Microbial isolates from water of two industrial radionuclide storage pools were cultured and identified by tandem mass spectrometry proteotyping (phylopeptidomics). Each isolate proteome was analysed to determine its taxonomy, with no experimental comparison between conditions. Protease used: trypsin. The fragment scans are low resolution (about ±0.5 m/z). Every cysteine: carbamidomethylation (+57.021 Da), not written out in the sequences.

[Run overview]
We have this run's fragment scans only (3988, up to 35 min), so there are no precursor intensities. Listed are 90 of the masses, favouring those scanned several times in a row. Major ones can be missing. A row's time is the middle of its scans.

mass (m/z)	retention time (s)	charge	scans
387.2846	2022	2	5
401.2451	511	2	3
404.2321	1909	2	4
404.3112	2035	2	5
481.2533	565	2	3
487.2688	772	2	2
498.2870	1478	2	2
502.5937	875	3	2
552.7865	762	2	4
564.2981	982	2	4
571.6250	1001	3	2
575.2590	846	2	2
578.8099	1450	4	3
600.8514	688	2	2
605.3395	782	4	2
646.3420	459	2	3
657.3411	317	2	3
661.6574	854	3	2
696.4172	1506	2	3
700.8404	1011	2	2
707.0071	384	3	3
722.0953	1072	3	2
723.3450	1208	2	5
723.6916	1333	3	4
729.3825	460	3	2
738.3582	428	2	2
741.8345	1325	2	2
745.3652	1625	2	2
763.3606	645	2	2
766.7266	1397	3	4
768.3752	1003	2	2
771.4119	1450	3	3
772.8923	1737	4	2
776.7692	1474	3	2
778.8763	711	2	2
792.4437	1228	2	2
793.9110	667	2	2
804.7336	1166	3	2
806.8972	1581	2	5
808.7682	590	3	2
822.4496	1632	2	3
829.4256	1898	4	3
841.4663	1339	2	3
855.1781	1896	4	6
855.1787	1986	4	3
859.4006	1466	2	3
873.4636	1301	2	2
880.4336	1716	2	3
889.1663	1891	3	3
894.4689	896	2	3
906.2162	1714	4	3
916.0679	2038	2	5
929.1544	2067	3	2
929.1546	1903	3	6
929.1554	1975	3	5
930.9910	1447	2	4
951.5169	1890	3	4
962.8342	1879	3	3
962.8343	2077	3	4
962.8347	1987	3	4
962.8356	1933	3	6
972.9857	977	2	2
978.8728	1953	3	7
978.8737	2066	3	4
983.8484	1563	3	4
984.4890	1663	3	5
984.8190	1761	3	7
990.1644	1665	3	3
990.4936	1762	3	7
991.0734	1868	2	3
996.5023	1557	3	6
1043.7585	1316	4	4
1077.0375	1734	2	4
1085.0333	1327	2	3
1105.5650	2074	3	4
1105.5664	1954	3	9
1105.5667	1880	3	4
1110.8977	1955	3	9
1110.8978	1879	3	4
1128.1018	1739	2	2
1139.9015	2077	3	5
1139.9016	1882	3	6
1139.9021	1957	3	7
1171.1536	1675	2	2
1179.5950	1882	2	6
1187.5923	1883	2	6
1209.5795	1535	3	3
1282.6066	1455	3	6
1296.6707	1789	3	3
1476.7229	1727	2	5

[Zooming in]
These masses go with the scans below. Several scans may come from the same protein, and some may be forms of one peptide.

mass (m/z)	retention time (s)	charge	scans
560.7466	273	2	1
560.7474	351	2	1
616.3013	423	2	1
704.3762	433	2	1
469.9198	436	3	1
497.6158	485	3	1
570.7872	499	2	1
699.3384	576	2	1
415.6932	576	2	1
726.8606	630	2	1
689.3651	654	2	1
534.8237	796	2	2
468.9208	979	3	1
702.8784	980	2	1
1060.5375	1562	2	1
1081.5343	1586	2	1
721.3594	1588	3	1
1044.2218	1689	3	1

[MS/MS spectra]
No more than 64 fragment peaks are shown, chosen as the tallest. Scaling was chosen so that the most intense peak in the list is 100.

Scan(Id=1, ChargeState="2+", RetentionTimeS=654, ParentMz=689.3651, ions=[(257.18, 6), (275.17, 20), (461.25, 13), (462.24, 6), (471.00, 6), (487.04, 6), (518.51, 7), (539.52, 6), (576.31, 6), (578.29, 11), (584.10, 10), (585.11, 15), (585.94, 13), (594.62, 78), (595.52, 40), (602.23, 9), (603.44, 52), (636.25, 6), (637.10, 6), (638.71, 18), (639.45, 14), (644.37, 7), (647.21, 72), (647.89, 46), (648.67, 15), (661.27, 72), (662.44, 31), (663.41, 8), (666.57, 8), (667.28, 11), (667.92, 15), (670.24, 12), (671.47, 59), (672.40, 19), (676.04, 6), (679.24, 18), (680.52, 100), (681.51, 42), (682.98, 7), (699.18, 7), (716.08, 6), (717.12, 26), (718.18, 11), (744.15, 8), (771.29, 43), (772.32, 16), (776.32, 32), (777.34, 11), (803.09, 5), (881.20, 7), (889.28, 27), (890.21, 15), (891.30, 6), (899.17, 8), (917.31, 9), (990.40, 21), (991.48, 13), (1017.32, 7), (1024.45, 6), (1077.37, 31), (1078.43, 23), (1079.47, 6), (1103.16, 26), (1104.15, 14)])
Peaks accounted for:
ion	m/z
y2-H2O	257.18
y2	275.17
y4	461.25
b5-H2O	471.00
b6-H2O	584.10
b6-NH3	585.11
b6	602.23
y11(2+)	603.44
y12(2+)	638.71
y6	661.27
y6 isotope	662.44
parent-H2O(2+)	680.52
b7-H2O	699.18
b7	717.12
b7 isotope	718.18
y7	776.32
y7 isotope	777.34
y8	889.28
y8 isotope	890.21
b9-H2O	899.17
b9	917.31
y9	990.40
y9 isotope	991.48
y10	1077.37
y10 isotope	1078.43
Peptide call: TAQSTIDSIADKK (prob. 0.99)

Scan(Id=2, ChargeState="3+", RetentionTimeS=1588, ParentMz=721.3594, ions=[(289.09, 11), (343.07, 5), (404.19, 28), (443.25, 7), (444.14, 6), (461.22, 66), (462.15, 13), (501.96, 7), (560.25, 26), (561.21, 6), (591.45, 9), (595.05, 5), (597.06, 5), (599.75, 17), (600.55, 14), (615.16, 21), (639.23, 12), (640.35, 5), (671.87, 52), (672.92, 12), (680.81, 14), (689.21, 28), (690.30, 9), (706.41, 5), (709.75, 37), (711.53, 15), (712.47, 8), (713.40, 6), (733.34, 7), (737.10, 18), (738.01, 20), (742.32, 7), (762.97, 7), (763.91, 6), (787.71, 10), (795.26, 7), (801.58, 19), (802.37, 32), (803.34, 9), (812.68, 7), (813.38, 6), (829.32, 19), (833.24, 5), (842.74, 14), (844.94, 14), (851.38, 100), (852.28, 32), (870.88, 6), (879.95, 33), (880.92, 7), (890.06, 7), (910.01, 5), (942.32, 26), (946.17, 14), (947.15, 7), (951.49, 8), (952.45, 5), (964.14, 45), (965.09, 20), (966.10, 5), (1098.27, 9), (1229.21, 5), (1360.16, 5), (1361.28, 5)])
Peaks accounted for:
ion	m/z
y2	289.09
y3	404.19
y4-H2O	443.25
y4	461.22
y4 isotope	462.15
y9(2+)	501.96
y5	560.25
y5 isotope	561.21
y11(2+)	599.75
b13-H2O(2+)	671.87
b13(2+)	680.81
y6	689.21
y6 isotope	690.30
y7	802.37
y7 isotope	803.34
b8-H2O	833.24
b16(2+) or b8	851.38
b17-H2O(2+)	870.88
b17(2+)	879.95
y18(2+)	951.49
Peptide call: IFTDDGDSIPVTVLEVGDNR (prob. 0.99)

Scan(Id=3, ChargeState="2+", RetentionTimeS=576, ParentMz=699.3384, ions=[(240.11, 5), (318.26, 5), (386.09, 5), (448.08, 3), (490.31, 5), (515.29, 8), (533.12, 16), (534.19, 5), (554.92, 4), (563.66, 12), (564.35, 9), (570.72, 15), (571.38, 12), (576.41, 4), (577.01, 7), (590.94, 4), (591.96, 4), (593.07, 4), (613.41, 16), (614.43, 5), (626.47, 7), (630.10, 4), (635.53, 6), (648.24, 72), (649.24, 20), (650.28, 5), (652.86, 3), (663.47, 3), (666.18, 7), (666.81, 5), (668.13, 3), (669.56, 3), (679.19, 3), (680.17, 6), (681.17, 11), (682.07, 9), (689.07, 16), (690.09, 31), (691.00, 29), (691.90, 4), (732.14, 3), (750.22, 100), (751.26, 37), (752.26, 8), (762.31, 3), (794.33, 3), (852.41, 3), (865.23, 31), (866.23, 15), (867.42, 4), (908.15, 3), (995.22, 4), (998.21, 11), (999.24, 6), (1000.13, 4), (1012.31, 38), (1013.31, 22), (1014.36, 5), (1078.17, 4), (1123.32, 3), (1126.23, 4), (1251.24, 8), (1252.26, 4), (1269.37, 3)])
Peaks accounted for:
ion	m/z
b3-H2O	240.11
b5	533.12
b5 isotope	534.19
y10(2+)	570.72
b6-H2O	630.10
b6	648.24
b6 isotope	649.24
parent-H2O(2+)	690.09
y7-H2O	732.14
y7	750.22
y7 isotope	751.26
y8	865.23
y8 isotope	866.23
b8	908.15
y9	1012.31
y9 isotope	1013.31
b10	1123.32
Peptide call: AGEKFDPYSQGAK (prob. 0.99)

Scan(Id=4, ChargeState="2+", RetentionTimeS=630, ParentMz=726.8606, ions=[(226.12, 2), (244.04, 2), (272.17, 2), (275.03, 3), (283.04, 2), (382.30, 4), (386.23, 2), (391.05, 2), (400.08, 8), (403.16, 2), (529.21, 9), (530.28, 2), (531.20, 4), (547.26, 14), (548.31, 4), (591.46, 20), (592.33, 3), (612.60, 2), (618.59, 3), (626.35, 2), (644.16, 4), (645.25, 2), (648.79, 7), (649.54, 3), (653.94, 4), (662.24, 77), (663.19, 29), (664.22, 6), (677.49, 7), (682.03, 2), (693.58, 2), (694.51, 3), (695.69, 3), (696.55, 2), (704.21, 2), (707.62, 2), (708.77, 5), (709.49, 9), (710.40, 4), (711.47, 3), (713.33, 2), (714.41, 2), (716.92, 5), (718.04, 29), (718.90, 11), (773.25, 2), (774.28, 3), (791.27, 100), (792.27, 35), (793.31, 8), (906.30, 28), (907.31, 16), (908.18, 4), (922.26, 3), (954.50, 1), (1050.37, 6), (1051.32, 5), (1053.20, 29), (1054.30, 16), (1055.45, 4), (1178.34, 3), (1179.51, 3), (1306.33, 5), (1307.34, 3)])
Peaks accounted for:
ion	m/z
a3	244.04
y3	275.03
b4	400.08
y4	403.16
b5-H2O	529.21
y5	531.20
b5	547.26
b5 isotope	548.31
y10(2+)	591.46
b6-H2O	644.16
y11(2+)	648.79
b6	662.24
b6 isotope	663.19
parent-H2O(2+)	718.04
y7-H2O	773.25
y7-NH3	774.28
y7	791.27
y7 isotope	792.27
y8	906.30
y8 isotope	907.31
b8	922.26
b9	1050.37
b9 isotope	1051.32
y9	1053.20
y9 isotope	1054.30
b10	1178.34
b10 isotope	1179.51
Peptide call: VGDKFDPYQQGAK (prob. 0.99)

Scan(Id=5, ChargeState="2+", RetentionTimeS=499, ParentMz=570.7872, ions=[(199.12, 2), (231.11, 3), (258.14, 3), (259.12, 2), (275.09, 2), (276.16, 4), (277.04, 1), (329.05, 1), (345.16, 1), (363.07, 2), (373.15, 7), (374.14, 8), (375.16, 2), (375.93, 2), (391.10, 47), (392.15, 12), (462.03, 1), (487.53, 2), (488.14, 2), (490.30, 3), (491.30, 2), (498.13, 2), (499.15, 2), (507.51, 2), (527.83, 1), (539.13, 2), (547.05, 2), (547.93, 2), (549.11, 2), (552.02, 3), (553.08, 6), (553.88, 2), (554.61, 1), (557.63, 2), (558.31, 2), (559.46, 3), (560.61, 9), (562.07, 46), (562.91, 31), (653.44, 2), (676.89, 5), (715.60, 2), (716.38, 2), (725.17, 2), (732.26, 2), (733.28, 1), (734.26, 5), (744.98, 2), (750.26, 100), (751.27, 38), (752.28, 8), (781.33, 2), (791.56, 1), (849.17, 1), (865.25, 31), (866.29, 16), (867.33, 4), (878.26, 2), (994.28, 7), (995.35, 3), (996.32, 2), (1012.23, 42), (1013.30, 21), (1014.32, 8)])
Relative to scan 3, the neutral mass is about 257.10 Da lighter. Shared peaks include scan 3's y7, y8 and y9. Shifted by that mass: scan 3's b5 to 276.16 (b2 here), b6 to 391.10 (b3 here).
Peaks accounted for:
ion	m/z
y3	275.09
b2	276.16
a3	363.07
b3-H2O	373.15
b3-NH3	374.14
b3-NH3 isotope	375.16
b3	391.10
b3 isotope	392.15
b4	488.14
y5	490.30
parent-H2O(2+)	562.07
y7	750.26
y7 isotope	751.27
y8	865.25
y9	1012.23
y9 isotope	1013.30
Peptide call: KFDPYSQGAK (prob. 0.99)

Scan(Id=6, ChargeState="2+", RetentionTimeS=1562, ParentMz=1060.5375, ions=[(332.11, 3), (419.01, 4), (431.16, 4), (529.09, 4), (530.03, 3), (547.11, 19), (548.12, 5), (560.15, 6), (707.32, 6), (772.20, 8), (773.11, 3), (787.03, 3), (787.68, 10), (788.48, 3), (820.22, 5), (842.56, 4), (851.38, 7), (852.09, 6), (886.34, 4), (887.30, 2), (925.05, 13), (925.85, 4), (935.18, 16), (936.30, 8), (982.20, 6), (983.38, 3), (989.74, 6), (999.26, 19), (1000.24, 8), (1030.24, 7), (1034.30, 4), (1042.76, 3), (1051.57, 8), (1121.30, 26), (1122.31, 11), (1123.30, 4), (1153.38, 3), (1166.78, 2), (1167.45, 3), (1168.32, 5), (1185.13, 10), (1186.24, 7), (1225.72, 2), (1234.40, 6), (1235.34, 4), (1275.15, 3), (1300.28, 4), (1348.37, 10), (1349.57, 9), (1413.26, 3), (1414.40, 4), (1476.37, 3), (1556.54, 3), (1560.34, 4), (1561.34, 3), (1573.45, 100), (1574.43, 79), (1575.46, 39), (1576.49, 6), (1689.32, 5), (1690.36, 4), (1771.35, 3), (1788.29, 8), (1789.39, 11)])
Peaks accounted for:
ion	m/z
y3	332.11
b4	419.01
y4	431.16
b5-H2O	529.09
b5	547.11
b5 isotope	548.12
y5	560.15
b8	772.20
b8 isotope	773.11
y15(2+)	787.68
y7	820.22
y16(2+)	851.38
b9	886.34
b9 isotope	887.30
y17(2+)	925.05
y8	935.18
y8 isotope	936.30
b10-NH3	982.20
b10-NH3 isotope	983.38
b10	999.26
b10 isotope	1000.24
y9	1034.30
y10	1121.30
y10 isotope	1122.31
b12-H2O	1167.45
b12-NH3	1168.32
b12	1185.13
b12 isotope	1186.24
y11	1234.40
y11 isotope	1235.34
b13	1300.28
y12	1348.37
y12 isotope	1349.57
b14	1413.26
y14	1476.37
y15-NH3	1556.54
b15	1560.34
b15 isotope	1561.34
y15	1573.45
y15 isotope	1574.43
Peptide call: AAEFQPGANISVDLFEVGQK (prob. 0.99)

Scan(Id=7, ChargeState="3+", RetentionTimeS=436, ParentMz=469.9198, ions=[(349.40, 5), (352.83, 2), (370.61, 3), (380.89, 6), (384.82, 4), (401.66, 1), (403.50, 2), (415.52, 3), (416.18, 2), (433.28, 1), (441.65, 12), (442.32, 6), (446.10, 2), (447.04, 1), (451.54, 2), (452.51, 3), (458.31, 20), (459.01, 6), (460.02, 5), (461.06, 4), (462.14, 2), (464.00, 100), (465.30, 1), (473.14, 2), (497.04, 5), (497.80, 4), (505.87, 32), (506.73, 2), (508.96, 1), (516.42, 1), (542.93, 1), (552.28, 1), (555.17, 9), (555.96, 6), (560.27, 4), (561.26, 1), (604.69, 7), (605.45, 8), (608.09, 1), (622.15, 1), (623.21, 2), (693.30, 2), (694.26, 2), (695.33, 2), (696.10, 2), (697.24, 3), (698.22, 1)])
Peaks accounted for:
ion	m/z
y6(2+)	349.40
y7(2+)	384.82
y8(2+)	441.65
parent-H2O(3+)	464.00
y9(2+)	505.87
y10(2+)	555.17
y5	560.27
y5 isotope	561.26
y6	697.24
y6 isotope	698.22
Peptide call: QAVVQNAHNSALR (prob. 0.99)

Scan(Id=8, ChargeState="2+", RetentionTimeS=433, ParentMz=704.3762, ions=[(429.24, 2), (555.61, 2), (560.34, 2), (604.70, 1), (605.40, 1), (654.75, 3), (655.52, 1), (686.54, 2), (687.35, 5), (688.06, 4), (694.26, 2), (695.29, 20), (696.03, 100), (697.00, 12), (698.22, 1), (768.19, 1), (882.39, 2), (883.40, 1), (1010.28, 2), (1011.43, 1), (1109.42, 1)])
Peaks accounted for:
ion	m/z
y4-NH3	429.24
y10(2+)	555.61
b7-NH3	694.26
parent-H2O(2+)	695.29
parent-NH3(2+)	696.03
y9	1010.28
y9 isotope	1011.43
Peptide call: QAVVQNAHNSALR (prob. 0.99)

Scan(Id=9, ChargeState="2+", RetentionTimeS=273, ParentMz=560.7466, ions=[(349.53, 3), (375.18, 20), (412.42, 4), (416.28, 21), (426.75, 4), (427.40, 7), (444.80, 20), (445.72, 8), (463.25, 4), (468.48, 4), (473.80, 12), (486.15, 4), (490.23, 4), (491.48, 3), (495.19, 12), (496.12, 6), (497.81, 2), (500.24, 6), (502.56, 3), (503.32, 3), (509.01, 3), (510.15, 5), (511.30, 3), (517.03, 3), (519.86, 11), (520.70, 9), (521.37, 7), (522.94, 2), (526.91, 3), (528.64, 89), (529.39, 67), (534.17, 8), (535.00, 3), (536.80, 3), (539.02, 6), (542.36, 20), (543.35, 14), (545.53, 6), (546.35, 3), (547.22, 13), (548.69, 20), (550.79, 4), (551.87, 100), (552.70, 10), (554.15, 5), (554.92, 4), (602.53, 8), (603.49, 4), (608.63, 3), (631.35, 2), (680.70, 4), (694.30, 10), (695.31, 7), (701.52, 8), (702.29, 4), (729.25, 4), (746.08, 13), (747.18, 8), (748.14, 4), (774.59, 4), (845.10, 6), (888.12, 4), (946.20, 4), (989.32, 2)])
Peaks accounted for:
ion	m/z
y3	375.18
y7(2+)	416.28
y8(2+)	444.80
b9(2+)	473.80
y4	490.23
y9(2+)	495.19
y5	547.22
parent-H2O(2+)	551.87
y6	694.30
b7	746.08
b7 isotope	747.18
y9	989.32
Peptide call: MTGHM[+15.9949]GDVTR (prob. 0.99)

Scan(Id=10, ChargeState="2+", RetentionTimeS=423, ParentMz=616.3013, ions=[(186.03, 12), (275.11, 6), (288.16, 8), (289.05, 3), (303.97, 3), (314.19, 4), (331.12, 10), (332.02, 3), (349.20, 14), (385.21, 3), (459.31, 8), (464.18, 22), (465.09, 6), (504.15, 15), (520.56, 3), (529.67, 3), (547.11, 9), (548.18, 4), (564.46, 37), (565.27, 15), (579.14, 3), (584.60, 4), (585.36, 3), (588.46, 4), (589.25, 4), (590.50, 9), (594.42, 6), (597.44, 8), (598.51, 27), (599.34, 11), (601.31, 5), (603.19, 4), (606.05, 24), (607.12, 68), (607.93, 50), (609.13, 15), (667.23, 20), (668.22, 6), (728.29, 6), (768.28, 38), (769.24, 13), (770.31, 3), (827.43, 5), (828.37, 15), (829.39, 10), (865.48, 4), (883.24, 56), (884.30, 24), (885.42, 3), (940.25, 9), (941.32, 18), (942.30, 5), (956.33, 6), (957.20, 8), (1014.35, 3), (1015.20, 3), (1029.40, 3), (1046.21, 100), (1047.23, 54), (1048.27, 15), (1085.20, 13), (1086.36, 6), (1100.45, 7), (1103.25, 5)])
Peaks accounted for:
ion	m/z
b2	186.03
y3	275.11
b3-H2O	331.12
b3	349.20
b4	464.18
b4 isotope	465.09
y5	504.15
b5-H2O	547.11
parent-H2O(2+)	607.12
y6	667.23
y6 isotope	668.22
b6	728.29
y7	768.28
y7 isotope	769.24
y8	883.24
y8 isotope	884.30
b8-NH3	940.25
b8	957.20
b9	1014.35
y9-NH3	1029.40
y9	1046.21
y9 isotope	1047.23
b10	1085.20
b10 isotope	1086.36
Peptide call: GKYDTYTQGAK (prob. 0.99)

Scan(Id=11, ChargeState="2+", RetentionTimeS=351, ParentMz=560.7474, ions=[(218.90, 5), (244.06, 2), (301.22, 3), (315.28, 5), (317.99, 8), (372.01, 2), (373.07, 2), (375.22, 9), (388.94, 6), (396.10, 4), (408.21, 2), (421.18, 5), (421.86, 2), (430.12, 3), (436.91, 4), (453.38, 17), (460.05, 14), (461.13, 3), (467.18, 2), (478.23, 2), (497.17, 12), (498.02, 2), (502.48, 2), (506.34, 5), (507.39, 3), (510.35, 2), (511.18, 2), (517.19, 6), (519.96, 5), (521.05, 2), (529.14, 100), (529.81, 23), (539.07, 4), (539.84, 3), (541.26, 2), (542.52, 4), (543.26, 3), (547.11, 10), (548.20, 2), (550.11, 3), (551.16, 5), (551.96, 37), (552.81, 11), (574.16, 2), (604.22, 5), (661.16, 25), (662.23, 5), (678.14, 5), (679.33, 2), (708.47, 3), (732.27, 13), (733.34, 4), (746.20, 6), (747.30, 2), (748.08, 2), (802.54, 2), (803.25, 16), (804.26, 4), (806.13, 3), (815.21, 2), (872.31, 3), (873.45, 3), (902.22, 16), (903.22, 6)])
Same precursor as scan 9. A modification may sit on another residue here, which would move the fragments between the two sites. The peaks in common include scan 9's b7, y3 and y5.
Peaks accounted for:
ion	m/z
y3	375.22
y5-H2O	529.14
y5	547.11
y5 isotope	548.20
parent-H2O(2+)	551.96
b5	574.16
y6-NH3	661.16
y6-NH3 isotope	662.23
y6	678.14
y6 isotope	679.33
b7	746.20
b7 isotope	747.30
y7	815.21
y8	872.31
Peptide call: M[+15.9949]TGHMGDVTR (prob. 0.98)

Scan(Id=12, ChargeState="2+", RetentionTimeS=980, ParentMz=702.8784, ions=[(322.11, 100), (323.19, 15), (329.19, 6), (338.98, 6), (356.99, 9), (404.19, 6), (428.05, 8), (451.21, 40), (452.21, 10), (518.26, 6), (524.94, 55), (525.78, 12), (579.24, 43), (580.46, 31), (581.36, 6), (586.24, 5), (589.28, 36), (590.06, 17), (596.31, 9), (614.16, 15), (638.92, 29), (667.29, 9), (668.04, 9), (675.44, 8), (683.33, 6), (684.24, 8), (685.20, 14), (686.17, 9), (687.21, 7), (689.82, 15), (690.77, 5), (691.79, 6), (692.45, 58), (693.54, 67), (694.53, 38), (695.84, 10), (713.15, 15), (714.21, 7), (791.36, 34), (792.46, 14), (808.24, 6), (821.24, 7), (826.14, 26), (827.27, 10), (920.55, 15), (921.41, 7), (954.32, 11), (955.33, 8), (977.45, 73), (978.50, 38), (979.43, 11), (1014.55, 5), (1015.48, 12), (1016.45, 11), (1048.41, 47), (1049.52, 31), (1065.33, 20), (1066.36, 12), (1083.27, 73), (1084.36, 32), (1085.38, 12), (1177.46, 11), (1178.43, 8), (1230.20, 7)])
Peaks accounted for:
ion	m/z
y2	322.11
a4	329.19
b4-H2O	338.98
b4	356.99
b5	428.05
y3	451.21
y3 isotope	452.21
y9(2+)	524.94
y4	579.24
a7	586.24
y10(2+)	589.28
b7-H2O	596.31
b7	614.16
y11(2+)	638.92
y12(2+)	667.29
y5-NH3	675.44
y5	692.45
parent-H2O(2+)	693.54
b8	713.15
b8 isotope	714.21
y6	791.36
y6 isotope	792.46
b9-H2O	808.24
b9	826.14
b9 isotope	827.27
y7	920.55
y7 isotope	921.41
b10	954.32
y8	977.45
y8 isotope	978.50
y9	1048.41
y9 isotope	1049.52
b11-H2O	1065.33
b11-H2O isotope	1066.36
b11	1083.27
b11 isotope	1084.36
y10	1177.46
y10 isotope	1178.43
Peptide call: AGVEAGEVIKEFR (prob. 0.99)

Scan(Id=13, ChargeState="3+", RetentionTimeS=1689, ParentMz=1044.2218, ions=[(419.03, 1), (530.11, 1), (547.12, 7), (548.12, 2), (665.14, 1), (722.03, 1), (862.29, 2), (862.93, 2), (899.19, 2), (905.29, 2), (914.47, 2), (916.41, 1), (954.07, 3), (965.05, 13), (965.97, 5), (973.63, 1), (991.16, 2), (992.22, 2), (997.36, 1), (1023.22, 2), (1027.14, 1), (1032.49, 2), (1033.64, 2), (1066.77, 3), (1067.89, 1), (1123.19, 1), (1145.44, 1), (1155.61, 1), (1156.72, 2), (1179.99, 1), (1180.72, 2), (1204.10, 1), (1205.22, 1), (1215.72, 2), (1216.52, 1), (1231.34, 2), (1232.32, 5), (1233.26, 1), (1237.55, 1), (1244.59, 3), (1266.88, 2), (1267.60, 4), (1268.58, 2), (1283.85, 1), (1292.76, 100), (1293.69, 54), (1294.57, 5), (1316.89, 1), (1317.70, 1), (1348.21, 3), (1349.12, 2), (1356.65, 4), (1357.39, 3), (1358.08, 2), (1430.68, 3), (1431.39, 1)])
Compared with scan 6, this peptide measures about 1010.58 Da heavier. Recurring here: that scan's b5. Shifted by that mass, divided by the ion's charge: scan 6's y15(2+) to 1292.76 (y25(2+) here), y16(2+) to 1356.65 (y26(2+) here), y17(2+) to 1430.68 (y27(2+) here).
Peaks accounted for:
ion	m/z
b5	547.12
b5 isotope	548.12
y25(3+)	862.29
y27(3+)	954.07
y19(2+)	1023.22
y20(2+)	1066.77
b22-H2O(2+)	1156.72
y24(2+)	1244.59
y12-H2O	1267.60
y12-H2O isotope	1268.58
y25(2+)	1292.76
y26(2+)	1356.65
y27(2+)	1430.68
Peptide call: AAEFQPGANISVDLFEVGQKIDVQGVTIGK (prob. 0.90)

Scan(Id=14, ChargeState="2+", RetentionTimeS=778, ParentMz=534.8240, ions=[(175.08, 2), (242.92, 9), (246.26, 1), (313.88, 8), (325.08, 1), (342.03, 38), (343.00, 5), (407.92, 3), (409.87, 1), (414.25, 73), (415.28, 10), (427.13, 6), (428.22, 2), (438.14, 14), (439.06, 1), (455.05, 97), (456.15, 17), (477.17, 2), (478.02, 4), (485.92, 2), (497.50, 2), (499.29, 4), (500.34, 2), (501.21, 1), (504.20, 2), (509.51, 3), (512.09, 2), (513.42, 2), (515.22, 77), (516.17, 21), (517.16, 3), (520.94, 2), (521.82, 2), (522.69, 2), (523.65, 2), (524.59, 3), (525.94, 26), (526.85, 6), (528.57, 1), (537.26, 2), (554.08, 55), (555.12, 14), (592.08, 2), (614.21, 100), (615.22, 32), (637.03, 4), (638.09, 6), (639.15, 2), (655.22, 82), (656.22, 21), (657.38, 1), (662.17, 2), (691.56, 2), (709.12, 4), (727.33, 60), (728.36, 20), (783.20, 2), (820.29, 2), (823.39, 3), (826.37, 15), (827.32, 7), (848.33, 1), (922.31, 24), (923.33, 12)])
Peaks accounted for:
ion	m/z
b3	242.92
b4	342.03
y4	414.25
y4 isotope	415.28
a5	427.13
b5-NH3	438.14
b5-NH3 isotope	439.06
b5	455.05
b5 isotope	456.15
y5	515.22
y5 isotope	516.17
parent-H2O(2+)	525.94
b6	554.08
b6 isotope	555.12
y6	614.21
y6 isotope	615.22
b7	655.22
b7 isotope	656.22
y7	727.33
y7 isotope	728.36
b9	823.39
y8	826.37
y8 isotope	827.32
b10	922.31
b10 isotope	923.33
Peptide call: GGQVIVTPAVK (prob. 0.99)

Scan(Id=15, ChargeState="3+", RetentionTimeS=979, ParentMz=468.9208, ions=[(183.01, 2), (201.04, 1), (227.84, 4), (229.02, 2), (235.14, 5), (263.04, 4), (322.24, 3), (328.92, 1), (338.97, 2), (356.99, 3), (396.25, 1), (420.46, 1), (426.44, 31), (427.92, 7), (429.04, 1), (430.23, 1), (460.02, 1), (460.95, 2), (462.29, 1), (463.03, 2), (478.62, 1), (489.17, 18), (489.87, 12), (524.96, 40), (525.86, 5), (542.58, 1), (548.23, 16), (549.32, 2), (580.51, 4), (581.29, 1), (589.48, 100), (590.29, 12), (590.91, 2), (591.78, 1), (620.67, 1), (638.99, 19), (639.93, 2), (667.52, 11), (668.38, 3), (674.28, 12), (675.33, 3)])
Same neutral mass as scan 12, in a different charge state and at about the same time. Recurring here: that scan's b5, y9(2+), y10(2+), y11(2+) and y12(2+).
Peaks accounted for:
ion	m/z
b3	227.84
y11(3+)	426.44
b5	427.92
b5 isotope	429.04
y8(2+)	489.17
y9(2+)	524.96
y10(2+)	589.48
y11(2+)	638.99
y12(2+)	667.52
y5-H2O	674.28
y5-H2O isotope	675.33
Peptide call: AGVEAGEVIKEFR (prob. 0.99)

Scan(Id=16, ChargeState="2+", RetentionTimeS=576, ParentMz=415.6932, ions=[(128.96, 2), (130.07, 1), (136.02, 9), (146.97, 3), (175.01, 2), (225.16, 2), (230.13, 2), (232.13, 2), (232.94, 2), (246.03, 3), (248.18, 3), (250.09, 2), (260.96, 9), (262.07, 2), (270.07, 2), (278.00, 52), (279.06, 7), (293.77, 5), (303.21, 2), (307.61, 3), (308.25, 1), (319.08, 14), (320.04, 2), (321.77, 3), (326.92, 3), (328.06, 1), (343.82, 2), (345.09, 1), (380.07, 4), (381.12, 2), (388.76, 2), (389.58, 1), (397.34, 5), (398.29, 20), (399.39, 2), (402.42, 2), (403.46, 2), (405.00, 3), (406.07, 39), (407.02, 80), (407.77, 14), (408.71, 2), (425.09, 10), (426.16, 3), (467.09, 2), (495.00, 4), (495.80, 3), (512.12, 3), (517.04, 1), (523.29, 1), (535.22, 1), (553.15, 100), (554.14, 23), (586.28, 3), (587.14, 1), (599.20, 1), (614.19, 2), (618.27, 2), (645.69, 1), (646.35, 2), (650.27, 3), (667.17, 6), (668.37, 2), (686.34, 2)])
Peaks accounted for:
ion	m/z
y1	175.01
y2	232.13
a2	250.09
b2-NH3	260.96
b2	278.00
y3	319.08
y4	406.07
b3	425.09
b3 isotope	426.16
b4-NH3	495.00
b4	512.12
y5	553.15
y5 isotope	554.14
y6-NH3	650.27
y6	667.17
Peptide call: YNFSSGR (prob. 0.99)

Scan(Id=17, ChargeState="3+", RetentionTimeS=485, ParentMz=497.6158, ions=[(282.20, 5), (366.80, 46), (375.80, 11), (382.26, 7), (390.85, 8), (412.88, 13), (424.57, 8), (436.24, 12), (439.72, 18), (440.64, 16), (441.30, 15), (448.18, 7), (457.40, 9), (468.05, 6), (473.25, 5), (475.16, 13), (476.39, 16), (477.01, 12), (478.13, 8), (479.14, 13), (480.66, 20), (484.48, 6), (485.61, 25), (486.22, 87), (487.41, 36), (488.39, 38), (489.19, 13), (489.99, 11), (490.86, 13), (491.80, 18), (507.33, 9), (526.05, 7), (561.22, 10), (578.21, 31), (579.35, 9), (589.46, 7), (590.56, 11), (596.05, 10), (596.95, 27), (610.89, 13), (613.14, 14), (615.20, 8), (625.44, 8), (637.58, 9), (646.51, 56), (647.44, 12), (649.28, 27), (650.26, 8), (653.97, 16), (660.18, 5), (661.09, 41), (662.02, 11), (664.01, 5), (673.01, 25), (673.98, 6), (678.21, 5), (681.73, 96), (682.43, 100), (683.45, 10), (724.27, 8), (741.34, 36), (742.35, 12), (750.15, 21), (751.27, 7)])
Peaks accounted for:
ion	m/z
y8(2+)	375.80
y4	436.24
y9(2+)	439.72
b5	441.30
b10(2+)	457.40
parent-H2O(3+)	491.80
y5	507.33
y12(2+) or y6-NH3	561.22
y6	578.21
y6 isotope	579.35
y13(2+)	596.95
b7	613.14
y14(2+)	646.51
y7	649.28
y7 isotope	650.26
b15(2+) or y15-H2O(2+)	673.01
y15(2+)	681.73
b8	741.34
b8 isotope	742.35
Peptide call: KAVAAGDKTAAAAAFK (prob. 0.99)

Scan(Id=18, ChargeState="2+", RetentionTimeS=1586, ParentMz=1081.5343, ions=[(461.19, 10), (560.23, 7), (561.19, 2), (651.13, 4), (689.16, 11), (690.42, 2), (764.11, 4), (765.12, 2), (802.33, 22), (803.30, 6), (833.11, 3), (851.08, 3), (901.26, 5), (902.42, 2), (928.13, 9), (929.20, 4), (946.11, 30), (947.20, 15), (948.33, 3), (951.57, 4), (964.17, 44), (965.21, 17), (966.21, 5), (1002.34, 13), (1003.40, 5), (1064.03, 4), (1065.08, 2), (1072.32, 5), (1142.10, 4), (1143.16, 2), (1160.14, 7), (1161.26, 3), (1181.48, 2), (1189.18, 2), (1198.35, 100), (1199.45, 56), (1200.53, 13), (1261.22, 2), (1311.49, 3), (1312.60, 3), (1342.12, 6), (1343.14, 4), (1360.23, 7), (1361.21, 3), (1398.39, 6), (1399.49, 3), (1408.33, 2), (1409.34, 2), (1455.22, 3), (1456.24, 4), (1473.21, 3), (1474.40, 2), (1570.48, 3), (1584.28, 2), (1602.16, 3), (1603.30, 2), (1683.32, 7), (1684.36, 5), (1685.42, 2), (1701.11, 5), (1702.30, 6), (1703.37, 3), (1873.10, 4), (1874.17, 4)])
Same neutral mass as scan 2, at another charge and at about the same time. The peaks in common include scan 2's y4, y5, y6, y7 and y18(2+).
Peaks accounted for:
ion	m/z
y4	461.19
y5	560.23
y5 isotope	561.19
y6	689.16
b7	764.11
b7 isotope	765.12
y7	802.33
y7 isotope	803.30
b8-H2O	833.11
b8	851.08
y8	901.26
y8 isotope	902.42
b9-H2O	946.11
b9-H2O isotope	947.20
y18(2+)	951.57
b9	964.17
b9 isotope	965.21
y9	1002.34
y9 isotope	1003.40
parent-H2O(2+)	1072.32
y11-NH3	1181.48
y11	1198.35
y11 isotope	1199.45
b12	1261.22
y12	1311.49
y12 isotope	1312.60
y15	1570.48
Peptide call: IFTDDGDSIPVTVLEVGDNR (prob. 0.99)

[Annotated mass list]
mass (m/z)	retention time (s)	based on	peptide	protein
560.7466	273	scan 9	MTGHM[+15.9949]GDVTR	rplC
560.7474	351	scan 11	M[+15.9949]TGHMGDVTR	rplC
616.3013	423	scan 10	GKYDTYTQGAK	Uncharacterized protein (A0A1C0XIC4)
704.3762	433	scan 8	QAVVQNAHNSALR	rpsT
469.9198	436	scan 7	QAVVQNAHNSALR	rpsT
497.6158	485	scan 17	KAVAAGDKTAAAAAFK	rpsT
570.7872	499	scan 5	KFDPYSQGAK	Uncharacterized protein (A0A1C0XIC4)
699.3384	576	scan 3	AGEKFDPYSQGAK	Uncharacterized protein (A0A1C0XIC4)
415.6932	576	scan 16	YNFSSGR	rplC
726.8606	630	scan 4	VGDKFDPYQQGAK	Uncharacterized protein (A0A1C0XIC4)
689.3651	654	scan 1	TAQSTIDSIADKK	rpsT
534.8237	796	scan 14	GGQVIVTPAVK	rplC
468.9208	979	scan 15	AGVEAGEVIKEFR	rplC
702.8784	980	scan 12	AGVEAGEVIKEFR	rplC
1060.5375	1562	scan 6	AAEFQPGANISVDLFEVGQK	rplC
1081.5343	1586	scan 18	IFTDDGDSIPVTVLEVGDNR	rplC
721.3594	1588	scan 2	IFTDDGDSIPVTVLEVGDNR	rplC
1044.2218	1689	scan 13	AAEFQPGANISVDLFEVGQKIDVQGVTIGK	rplC

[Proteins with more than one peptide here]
- Scans 1, 7, 8 and 17: 3 peptides of Small ribosomal subunit protein bS20 (rpsT, B2UBA6, Ralstonia pickettii). These scans cover residues 13-25 and 37-65 of its 88 residues.
- Scans 2, 6, 9, 11, 12, 13, 14, 15, 16 and 18: 7 peptides of Large ribosomal subunit protein uL3 (rplC, B2UEL9, Ralstonia pickettii). These scans cover residues 15-34, 72-84, 90-119, 128-134, 164-173 and 201-211 of its 217 residues.
- Scans 3, 4, 5 and 10: 4 peptides of Uncharacterized protein (GJQ57_08070, A0A1C0XIC4, Ralstonia pickettii). These scans cover residues 30-52 and 86-109 of its 129 residues.